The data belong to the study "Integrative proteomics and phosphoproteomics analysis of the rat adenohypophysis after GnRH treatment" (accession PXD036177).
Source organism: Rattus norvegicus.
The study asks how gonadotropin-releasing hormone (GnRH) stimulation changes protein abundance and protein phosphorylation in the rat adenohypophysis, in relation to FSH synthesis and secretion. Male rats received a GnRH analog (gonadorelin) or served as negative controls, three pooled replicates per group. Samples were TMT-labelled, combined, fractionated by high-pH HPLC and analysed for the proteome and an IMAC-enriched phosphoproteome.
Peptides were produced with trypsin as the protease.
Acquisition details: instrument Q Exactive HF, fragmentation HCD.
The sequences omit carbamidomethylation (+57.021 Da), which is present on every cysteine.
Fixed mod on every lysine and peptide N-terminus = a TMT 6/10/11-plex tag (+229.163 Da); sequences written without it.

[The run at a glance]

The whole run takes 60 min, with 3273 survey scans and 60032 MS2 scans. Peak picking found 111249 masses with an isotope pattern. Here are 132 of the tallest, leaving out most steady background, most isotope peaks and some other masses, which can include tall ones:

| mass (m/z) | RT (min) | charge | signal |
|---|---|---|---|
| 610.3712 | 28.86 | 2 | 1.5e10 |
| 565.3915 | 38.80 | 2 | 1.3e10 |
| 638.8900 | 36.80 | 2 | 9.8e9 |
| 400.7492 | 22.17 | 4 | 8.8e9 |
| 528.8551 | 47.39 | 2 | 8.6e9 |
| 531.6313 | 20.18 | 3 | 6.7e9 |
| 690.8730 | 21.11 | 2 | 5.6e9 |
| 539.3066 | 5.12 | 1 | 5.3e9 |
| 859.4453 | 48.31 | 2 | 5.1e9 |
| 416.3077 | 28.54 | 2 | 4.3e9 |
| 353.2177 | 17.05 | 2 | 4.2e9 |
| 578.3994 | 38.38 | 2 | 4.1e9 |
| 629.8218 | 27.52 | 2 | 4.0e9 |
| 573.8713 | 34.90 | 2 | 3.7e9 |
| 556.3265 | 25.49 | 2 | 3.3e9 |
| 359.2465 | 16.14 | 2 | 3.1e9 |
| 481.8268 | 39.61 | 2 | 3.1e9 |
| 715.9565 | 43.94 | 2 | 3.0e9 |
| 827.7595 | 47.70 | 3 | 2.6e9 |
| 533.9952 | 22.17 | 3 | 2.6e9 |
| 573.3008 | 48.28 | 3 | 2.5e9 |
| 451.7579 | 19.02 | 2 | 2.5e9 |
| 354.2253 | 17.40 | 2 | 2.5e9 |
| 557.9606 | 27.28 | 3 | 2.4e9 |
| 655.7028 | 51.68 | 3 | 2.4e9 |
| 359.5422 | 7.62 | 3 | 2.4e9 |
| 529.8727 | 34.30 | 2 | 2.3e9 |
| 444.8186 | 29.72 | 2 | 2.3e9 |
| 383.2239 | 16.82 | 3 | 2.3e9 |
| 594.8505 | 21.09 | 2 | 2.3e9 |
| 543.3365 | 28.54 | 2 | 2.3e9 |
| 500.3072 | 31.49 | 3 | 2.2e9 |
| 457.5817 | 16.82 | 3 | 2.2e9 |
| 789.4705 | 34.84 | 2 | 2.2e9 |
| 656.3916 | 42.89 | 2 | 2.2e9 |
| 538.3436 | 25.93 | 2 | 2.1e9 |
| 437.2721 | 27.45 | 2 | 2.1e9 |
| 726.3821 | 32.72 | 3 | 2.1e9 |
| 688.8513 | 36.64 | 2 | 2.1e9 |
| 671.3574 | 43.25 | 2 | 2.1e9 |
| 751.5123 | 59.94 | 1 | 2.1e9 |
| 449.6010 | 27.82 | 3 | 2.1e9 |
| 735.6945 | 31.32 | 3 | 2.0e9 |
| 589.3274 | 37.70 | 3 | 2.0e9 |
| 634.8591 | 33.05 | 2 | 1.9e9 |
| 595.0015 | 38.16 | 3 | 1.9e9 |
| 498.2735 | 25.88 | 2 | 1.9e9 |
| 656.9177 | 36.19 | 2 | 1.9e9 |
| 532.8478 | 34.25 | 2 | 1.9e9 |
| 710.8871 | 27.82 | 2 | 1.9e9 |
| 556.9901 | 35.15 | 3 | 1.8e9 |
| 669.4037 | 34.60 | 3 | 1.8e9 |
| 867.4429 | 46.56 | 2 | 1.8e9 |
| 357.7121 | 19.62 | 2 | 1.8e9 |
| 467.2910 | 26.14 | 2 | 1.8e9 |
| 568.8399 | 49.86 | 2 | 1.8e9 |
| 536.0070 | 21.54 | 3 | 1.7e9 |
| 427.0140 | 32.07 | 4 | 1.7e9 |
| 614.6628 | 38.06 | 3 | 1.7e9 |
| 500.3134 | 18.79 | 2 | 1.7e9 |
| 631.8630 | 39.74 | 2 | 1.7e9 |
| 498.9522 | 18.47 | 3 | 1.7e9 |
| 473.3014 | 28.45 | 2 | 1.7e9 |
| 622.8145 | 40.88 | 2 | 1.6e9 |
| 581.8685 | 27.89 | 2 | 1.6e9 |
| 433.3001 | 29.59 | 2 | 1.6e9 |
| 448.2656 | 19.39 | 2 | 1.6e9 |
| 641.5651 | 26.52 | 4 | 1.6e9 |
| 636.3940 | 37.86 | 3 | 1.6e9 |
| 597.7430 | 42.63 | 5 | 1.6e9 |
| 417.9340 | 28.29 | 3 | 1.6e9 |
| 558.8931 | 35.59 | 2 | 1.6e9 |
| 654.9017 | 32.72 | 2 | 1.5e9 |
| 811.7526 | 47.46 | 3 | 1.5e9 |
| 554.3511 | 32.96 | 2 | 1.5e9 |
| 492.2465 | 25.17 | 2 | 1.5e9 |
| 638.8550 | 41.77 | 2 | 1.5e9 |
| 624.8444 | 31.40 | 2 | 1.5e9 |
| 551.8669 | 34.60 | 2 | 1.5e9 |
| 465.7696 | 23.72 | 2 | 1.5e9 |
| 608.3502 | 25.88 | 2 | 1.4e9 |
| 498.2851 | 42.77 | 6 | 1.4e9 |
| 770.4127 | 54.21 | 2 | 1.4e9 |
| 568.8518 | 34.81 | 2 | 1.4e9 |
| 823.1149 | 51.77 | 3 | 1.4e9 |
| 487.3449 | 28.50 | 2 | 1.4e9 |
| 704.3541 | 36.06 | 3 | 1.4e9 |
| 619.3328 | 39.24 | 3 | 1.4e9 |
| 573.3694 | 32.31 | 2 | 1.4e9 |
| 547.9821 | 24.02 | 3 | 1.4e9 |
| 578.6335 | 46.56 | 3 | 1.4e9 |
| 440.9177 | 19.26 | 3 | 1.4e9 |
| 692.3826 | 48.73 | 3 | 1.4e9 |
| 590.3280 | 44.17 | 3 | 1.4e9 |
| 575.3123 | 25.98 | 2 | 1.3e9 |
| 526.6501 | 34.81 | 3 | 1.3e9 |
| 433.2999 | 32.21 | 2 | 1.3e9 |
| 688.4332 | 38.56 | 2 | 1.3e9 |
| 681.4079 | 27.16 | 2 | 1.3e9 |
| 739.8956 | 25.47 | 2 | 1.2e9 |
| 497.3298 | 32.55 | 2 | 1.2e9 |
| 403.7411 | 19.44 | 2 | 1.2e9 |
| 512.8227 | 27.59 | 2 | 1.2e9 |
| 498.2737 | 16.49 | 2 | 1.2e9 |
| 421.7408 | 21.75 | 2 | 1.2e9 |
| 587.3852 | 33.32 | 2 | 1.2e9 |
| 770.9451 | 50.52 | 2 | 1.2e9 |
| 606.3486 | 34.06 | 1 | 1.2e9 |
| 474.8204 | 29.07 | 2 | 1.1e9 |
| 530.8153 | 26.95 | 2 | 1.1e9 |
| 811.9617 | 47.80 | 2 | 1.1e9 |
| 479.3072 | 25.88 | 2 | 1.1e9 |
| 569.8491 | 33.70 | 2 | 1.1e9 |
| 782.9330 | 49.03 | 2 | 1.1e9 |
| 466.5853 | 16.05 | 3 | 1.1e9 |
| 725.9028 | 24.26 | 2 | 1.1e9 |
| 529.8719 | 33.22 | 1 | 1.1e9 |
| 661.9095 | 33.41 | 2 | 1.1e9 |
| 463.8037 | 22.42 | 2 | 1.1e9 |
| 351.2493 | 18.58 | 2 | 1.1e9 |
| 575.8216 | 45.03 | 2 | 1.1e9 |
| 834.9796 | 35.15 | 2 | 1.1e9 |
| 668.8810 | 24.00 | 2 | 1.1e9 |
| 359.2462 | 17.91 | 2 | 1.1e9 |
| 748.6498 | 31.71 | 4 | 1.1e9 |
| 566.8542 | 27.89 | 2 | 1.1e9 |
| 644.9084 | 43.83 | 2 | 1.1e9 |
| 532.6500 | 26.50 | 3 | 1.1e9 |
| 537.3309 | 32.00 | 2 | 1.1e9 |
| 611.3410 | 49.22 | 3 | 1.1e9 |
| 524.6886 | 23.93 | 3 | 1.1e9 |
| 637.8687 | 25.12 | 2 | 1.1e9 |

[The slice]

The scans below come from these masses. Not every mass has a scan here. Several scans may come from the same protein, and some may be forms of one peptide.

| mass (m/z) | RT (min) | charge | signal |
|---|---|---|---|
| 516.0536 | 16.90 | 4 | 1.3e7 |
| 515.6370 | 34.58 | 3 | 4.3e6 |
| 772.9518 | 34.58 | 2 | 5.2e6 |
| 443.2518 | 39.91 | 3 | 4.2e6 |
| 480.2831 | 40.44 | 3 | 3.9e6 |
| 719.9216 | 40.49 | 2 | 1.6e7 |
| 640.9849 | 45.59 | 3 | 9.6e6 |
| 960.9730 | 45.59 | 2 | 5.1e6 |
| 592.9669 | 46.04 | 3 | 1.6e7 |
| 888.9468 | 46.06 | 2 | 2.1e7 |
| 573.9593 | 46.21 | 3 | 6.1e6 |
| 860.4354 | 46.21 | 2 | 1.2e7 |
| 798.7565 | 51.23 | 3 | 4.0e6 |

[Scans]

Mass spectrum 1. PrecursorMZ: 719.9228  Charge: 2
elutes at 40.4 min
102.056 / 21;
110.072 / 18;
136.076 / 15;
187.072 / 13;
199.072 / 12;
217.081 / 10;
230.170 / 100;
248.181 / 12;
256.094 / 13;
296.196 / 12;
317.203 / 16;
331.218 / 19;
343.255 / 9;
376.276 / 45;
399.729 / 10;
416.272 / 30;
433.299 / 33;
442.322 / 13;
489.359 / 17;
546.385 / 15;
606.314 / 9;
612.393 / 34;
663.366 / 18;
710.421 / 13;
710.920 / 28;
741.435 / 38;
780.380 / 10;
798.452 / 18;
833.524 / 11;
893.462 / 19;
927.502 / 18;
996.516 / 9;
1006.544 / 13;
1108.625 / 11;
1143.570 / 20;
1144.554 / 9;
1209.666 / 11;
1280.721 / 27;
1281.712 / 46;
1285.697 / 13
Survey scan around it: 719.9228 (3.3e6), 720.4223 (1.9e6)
Interpretation: TSGMSSLLGK (0.99)
From: Craniofacial development protein 1 (Cfdp1, Q75UQ2)
What each peak is:
m/z 376.276: y1
m/z 433.299: y2
m/z 546.385: y3
m/z 833.524: y6
m/z 1108.625: y9
m/z 331.218: b1
m/z 606.314: b4
m/z 780.380: b6
m/z 893.462: b7
m/z 1006.544: b8
m/z 416.272: y2-NH3
m/z 710.920: p-H2O(2+)
m/z 230.170: tag ion

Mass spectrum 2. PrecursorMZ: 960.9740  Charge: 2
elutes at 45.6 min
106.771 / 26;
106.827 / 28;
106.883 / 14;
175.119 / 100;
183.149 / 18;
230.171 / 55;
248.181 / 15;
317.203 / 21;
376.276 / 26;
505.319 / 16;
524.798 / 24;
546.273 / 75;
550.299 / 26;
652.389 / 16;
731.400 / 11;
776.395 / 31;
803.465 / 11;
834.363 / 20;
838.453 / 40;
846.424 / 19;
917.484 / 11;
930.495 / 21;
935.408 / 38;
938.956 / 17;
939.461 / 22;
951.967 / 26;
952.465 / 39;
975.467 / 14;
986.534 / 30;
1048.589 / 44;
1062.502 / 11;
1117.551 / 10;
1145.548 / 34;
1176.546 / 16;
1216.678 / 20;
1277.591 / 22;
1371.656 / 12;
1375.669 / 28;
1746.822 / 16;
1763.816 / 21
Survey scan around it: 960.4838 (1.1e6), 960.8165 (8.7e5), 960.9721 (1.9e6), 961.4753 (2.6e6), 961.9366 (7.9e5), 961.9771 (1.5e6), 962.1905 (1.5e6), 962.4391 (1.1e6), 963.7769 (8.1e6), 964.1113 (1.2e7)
Interpretation: SGGDCQTPLPELFDR (0.99)
From: Prolactin (Prl, P01237)
What each peak is:
m/z 175.119: y1
m/z 550.299: y4
m/z 776.395: y6
m/z 986.534: y8
m/z 1375.669: y11
m/z 317.203: b1
m/z 546.273: b4
m/z 834.363: b6
m/z 935.408: b7
m/z 1145.548: b9
m/z 1746.822: b14
m/z 1117.551: a9
m/z 951.967: p-H2O(2+)
m/z 952.465: p-NH3(2+)
m/z 230.171: tag ion

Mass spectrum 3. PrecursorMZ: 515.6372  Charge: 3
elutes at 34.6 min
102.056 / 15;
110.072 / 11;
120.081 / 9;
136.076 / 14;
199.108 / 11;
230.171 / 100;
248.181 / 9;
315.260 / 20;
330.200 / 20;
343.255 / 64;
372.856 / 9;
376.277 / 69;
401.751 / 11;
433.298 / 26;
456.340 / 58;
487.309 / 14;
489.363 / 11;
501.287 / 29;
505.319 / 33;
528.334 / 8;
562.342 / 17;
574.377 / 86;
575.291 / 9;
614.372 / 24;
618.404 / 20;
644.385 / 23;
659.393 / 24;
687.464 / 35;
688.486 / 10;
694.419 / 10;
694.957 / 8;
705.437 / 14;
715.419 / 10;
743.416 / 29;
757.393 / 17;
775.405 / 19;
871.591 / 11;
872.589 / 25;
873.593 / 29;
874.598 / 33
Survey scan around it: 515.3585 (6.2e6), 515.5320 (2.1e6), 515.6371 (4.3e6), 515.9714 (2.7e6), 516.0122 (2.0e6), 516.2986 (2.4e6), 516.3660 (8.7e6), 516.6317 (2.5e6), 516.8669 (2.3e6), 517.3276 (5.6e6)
Interpretation: EAALEPSLEK (0.99)
From: Growth hormone-inducible transmembrane protein (Ghitm, Q5XIA8)
What each peak is:
m/z 376.277: y1
m/z 505.319: y2
m/z 618.404: y3
m/z 705.437: y4
m/z 401.751: y5(2+)
m/z 501.287: b3
m/z 614.372: b4
m/z 743.416: b5
m/z 487.309: y2-H2O
m/z 715.419: a5
m/z 102.056: imm E
m/z 230.171: tag ion

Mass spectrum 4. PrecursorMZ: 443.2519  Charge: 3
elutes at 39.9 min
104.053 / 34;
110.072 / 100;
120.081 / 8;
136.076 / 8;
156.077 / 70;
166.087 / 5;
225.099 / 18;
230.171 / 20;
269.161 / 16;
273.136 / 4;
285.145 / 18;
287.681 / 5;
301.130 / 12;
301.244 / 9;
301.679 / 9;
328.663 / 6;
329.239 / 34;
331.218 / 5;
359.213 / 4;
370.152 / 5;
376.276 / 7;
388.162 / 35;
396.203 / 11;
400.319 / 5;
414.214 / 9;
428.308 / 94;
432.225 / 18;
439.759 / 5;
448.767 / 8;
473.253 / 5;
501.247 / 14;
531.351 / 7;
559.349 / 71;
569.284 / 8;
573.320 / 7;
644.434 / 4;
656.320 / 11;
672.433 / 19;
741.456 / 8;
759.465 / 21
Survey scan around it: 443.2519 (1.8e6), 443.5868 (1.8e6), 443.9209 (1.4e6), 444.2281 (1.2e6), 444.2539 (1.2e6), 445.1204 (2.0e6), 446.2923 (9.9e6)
Interpretation: VVMLSHYIH (0.99)
From: Prolactin (Prl, P01237)
What each peak is:
m/z 156.077: y1
m/z 269.161: y2
m/z 432.225: y3
m/z 569.284: y4
m/z 285.145: y4(2+)
m/z 656.320: y5
m/z 328.663: y5(2+)
m/z 329.239: b1
m/z 428.308: b2
m/z 559.349: b3
m/z 672.433: b4
m/z 759.465: b5
m/z 448.767: b6(2+)
m/z 414.214: y3-H2O
m/z 741.456: b5-H2O
m/z 439.759: b6-H2O(2+)
m/z 301.244: a1
m/z 531.351: a3
m/z 644.434: a4
m/z 225.099: int SH
m/z 273.136: int HY-CO
m/z 301.130: int HY
m/z 370.152: int SHY-H2O
m/z 388.162: int SHY
m/z 501.247: int LSHY
m/z 104.053: imm M
m/z 110.072: imm H
m/z 136.076: imm Y
m/z 230.171: tag ion

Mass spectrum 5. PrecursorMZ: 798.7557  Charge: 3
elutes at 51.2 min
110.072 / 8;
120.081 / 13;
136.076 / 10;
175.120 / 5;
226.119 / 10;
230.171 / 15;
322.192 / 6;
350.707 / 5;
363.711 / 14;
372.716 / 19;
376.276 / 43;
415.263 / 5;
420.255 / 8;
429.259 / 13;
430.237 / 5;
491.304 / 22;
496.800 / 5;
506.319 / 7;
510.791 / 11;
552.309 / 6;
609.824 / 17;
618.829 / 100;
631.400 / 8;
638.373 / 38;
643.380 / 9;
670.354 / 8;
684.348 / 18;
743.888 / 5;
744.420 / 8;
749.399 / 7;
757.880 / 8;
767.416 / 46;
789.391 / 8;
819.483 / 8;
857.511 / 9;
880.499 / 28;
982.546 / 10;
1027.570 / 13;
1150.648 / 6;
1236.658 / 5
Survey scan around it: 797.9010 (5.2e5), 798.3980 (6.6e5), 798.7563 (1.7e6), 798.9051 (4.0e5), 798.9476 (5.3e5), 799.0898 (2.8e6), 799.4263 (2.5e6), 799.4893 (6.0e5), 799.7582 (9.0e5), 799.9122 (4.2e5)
Interpretation: YIHTLYTDMFIEFDK (0.99)
From: Prolactin (Prl, P01237)
What each peak is:
m/z 376.276: y1
m/z 491.304: y2
m/z 638.373: y3
m/z 767.416: y4
m/z 880.499: y5
m/z 1027.570: y6
m/z 506.319: b2
m/z 643.380: b3
m/z 322.192: b3(2+)
m/z 744.420: b4
m/z 372.716: b4(2+)
m/z 857.511: b5
m/z 429.259: b5(2+)
m/z 510.791: b6(2+)
m/z 1236.658: b8
m/z 618.829: b8(2+)
m/z 684.348: b9(2+)
m/z 757.880: b10(2+)
m/z 749.399: y4-H2O
m/z 363.711: b4-H2O(2+)
m/z 420.255: b5-H2O(2+)
m/z 552.309: b7-H2O(2+)
m/z 609.824: b8-H2O(2+)
m/z 110.072: imm H
m/z 120.081: imm F
m/z 136.076: imm Y
m/z 230.171: tag ion

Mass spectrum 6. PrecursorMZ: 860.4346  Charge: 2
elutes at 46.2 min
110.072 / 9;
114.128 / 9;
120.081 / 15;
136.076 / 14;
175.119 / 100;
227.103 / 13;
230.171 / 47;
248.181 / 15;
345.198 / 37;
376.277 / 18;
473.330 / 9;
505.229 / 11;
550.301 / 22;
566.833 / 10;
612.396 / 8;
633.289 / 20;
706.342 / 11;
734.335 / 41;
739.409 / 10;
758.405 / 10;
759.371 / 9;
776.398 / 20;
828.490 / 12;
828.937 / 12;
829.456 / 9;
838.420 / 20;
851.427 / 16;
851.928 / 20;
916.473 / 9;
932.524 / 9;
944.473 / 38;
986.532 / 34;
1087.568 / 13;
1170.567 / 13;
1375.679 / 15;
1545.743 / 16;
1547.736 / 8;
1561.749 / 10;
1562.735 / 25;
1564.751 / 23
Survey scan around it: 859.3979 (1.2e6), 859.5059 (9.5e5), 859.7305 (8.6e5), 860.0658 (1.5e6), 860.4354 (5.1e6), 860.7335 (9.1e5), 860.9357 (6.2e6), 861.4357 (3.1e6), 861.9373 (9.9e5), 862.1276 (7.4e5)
Compared with scan 2, this peptide measures about 201.08 Da lighter. The peaks in common include scan 2's y1, y4, y6, y8 and y11. Moved by the same mass: scan 2's b4 to 345.198 (b1 here), b6 to 633.289 (b3 here), b7 to 734.335 (b4 here), b9 to 944.473 (b6 here), b14 to 1545.743 (b11 here).
Interpretation: DCQTPLPELFDR (0.99)
From: Prolactin (Prl, P01237)
What each peak is:
m/z 175.119: y1
m/z 550.301: y4
m/z 776.398: y6
m/z 986.532: y8
m/z 1375.679: y11
m/z 345.198: b1
m/z 505.229: b2
m/z 633.289: b3
m/z 734.335: b4
m/z 944.473: b6
m/z 1170.567: b8
m/z 1545.743: b11
m/z 759.371: y6-NH3
m/z 706.342: a4
m/z 916.473: a6
m/z 851.427: p-H2O(2+)
m/z 851.928: p-NH3(2+)
m/z 227.103: int PE
m/z 120.081: imm F
m/z 230.171: tag ion

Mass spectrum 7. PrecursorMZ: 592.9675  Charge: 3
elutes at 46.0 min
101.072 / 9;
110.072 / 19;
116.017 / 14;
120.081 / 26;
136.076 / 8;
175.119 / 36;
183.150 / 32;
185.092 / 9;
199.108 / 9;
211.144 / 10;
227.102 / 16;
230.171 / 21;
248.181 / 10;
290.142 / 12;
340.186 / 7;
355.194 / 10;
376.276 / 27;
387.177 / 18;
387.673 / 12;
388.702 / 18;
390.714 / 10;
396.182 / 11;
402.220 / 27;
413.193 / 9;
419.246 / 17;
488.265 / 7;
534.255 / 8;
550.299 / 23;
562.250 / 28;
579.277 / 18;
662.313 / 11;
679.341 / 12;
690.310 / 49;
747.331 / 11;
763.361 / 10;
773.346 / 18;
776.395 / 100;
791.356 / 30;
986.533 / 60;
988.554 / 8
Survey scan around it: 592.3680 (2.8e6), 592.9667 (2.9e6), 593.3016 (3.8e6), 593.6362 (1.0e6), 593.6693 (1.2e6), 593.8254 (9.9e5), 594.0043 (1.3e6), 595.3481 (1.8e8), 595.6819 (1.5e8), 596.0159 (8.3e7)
Compared with scan 6, the neutral mass is about 57.03 Da heavier. The peaks in common include scan 6's y1, y4, y6 and y8. Shifted by that mass: that scan's b1 to 402.220 (b2 here), b2 to 562.250 (b3 here), b3 to 690.310 (b4 here), b4 to 791.356 (b5 here).
Interpretation: GDCQTPLPELFDR (0.99)
From: Prolactin (Prl, P01237)
What each peak is:
m/z 175.119: y1
m/z 550.299: y4
m/z 679.341: y5
m/z 776.395: y6
m/z 388.702: y6(2+)
m/z 986.533: y8
m/z 402.220: b2
m/z 562.250: b3
m/z 690.310: b4
m/z 791.356: b5
m/z 662.313: y5-NH3
m/z 773.346: b5-H2O
m/z 534.255: a3
m/z 763.361: a5
m/z 183.150: int PL-CO
m/z 199.108: int TP
m/z 211.144: int PL
m/z 227.102: int PE
m/z 340.186: int LPE
m/z 101.072: imm Q
m/z 120.081: imm F
m/z 230.171: tag ion

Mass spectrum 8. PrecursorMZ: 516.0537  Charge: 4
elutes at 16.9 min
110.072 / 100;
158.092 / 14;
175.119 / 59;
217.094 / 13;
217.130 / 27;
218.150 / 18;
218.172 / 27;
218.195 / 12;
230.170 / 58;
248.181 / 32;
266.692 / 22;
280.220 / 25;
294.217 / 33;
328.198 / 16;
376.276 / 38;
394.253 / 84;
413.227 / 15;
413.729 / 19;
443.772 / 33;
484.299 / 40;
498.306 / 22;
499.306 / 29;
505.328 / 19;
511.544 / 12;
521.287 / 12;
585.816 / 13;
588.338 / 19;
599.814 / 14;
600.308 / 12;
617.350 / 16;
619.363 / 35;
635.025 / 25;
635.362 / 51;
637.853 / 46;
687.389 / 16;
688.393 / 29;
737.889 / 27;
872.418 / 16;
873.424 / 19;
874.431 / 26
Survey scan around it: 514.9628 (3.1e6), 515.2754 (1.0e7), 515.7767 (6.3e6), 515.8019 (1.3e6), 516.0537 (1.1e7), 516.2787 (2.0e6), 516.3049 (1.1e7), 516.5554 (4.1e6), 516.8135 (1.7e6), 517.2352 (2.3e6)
Interpretation: KPSDVSSDAKPSR (0.90)
From: Papillary renal cell carcinoma (Translocation-associated) (Predicted) (Prcc, A0A9K3Y8G4)
What each peak is:
m/z 175.119: y1
m/z 394.253: y5(2+)
m/z 588.338: y9(2+)
m/z 737.889: y12(2+)
m/z 294.217: b1(2+)
m/z 443.772: b4(2+)
m/z 637.853: b8(2+)
m/z 158.092: y1-NH3
m/z 484.299: b5-H2O(2+)
m/z 230.170: tag ion

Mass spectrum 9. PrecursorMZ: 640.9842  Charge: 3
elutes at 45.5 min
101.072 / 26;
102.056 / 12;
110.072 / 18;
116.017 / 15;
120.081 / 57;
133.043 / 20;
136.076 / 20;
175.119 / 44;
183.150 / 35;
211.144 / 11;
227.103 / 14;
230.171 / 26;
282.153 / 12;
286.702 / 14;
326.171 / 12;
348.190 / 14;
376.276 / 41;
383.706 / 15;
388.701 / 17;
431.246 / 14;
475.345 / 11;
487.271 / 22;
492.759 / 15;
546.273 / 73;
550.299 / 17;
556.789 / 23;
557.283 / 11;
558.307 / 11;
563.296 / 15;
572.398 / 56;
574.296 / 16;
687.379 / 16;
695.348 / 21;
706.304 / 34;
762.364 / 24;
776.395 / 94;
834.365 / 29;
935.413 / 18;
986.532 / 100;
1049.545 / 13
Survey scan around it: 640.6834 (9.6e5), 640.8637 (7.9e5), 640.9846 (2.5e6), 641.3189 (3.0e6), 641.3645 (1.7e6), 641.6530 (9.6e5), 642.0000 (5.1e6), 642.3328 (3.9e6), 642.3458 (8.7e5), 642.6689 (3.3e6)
Same neutral mass as scan 2, in a different charge state and at about the same time. Recurring here: scan 2's b4, b6, b7, y1, y4, y6 and y8.
Interpretation: SGGDCQTPLPELFDR (0.99)
From: Prolactin (Prl, P01237)
What each peak is:
m/z 175.119: y1
m/z 550.299: y4
m/z 776.395: y6
m/z 388.701: y6(2+)
m/z 986.532: y8
m/z 431.246: b3
m/z 546.273: b4
m/z 706.304: b5
m/z 834.365: b6
m/z 935.413: b7
m/z 183.150: int PL-CO
m/z 211.144: int PL
m/z 227.103: int PE
m/z 101.072: imm Q
m/z 102.056: imm E
m/z 120.081: imm F
m/z 133.043: imm C(cam)
m/z 230.171: tag ion

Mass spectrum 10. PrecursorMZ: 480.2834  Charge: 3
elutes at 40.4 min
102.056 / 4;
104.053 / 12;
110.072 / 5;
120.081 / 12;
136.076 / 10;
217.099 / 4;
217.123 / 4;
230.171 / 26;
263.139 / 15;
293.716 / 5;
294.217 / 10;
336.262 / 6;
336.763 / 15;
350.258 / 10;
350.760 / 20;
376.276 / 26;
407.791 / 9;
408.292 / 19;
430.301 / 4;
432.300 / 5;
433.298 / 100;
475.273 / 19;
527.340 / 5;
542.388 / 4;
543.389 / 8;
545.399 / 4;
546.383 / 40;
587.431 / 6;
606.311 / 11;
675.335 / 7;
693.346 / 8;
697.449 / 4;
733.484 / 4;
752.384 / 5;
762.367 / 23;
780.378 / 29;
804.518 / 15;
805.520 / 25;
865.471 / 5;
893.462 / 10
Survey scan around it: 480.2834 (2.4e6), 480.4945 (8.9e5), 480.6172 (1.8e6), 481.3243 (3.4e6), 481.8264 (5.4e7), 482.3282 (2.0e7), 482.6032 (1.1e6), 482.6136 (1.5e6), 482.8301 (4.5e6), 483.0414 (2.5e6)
Same neutral mass as scan 1, in a different charge state and at about the same time. Recurring here: that scan's b4, b6, b7, y1, y2 and y3.
Interpretation: TSGMSSLLGK (0.99)
From: Craniofacial development protein 1 (Cfdp1, Q75UQ2)
What each peak is:
m/z 376.276: y1
m/z 433.298: y2
m/z 546.383: y3
m/z 475.273: b3
m/z 606.311: b4
m/z 693.346: b5
m/z 780.378: b6
m/z 893.462: b7
m/z 675.335: b5-H2O
m/z 762.367: b6-H2O
m/z 752.384: a6
m/z 865.471: a7
m/z 104.053: imm M
m/z 230.171: tag ion

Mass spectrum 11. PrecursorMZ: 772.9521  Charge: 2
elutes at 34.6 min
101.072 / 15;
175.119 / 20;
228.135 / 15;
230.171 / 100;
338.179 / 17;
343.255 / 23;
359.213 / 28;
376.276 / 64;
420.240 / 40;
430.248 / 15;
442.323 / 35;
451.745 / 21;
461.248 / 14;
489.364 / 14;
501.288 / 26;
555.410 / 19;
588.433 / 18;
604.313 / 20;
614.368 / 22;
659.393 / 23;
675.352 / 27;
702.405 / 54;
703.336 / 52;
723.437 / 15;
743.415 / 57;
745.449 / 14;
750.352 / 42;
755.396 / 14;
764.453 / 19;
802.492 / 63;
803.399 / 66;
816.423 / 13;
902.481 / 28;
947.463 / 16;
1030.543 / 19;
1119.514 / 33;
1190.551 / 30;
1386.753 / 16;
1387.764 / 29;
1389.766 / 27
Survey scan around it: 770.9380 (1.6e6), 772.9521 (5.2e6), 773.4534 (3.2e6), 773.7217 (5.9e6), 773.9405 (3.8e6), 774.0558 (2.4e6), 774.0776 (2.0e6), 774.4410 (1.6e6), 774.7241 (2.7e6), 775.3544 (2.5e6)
The same neutral mass as scan 3, at another charge and at about the same time. Shared peaks include scan 3's b3, b4, b5 and y1.
Interpretation: EAALEPSLEK (0.98)
From: Growth hormone-inducible transmembrane protein (Ghitm, Q5XIA8)
What each peak is:
m/z 376.276: y1
m/z 802.492: y5
m/z 359.213: b1
m/z 430.248: b2
m/z 501.288: b3
m/z 614.368: b4
m/z 743.415: b5
m/z 230.171: tag ion

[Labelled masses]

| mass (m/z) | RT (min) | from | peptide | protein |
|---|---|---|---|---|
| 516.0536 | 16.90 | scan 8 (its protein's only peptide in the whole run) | KPSDVSSDAKPSR | Prcc (rests on one peptide) |
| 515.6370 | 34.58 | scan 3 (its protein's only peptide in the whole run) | EAALEPSLEK | Ghitm (rests on one peptide) |
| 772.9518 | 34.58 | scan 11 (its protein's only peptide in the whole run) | EAALEPSLEK | Ghitm (rests on one peptide) |
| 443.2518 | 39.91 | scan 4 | VVMLSHYIH | Prl |
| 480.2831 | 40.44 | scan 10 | TSGMSSLLGK | Cfdp1 |
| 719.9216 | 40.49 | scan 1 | TSGMSSLLGK | Cfdp1 |
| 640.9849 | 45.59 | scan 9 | SGGDCQTPLPELFDR | Prl |
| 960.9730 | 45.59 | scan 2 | SGGDCQTPLPELFDR | Prl |
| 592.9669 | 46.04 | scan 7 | GDCQTPLPELFDR | Prl |
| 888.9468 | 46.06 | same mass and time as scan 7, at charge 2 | GDCQTPLPELFDR | Prl |
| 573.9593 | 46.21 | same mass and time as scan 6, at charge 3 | DCQTPLPELFDR | Prl |
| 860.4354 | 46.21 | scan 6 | DCQTPLPELFDR | Prl |
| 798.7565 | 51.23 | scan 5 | YIHTLYTDMFIEFDK | Prl |

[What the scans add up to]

- Scans 2, 4, 5, 6, 7 and 9: 5 peptides of Prolactin (Prl, P01237). These scans cover residues 34-69 of its 226 residues.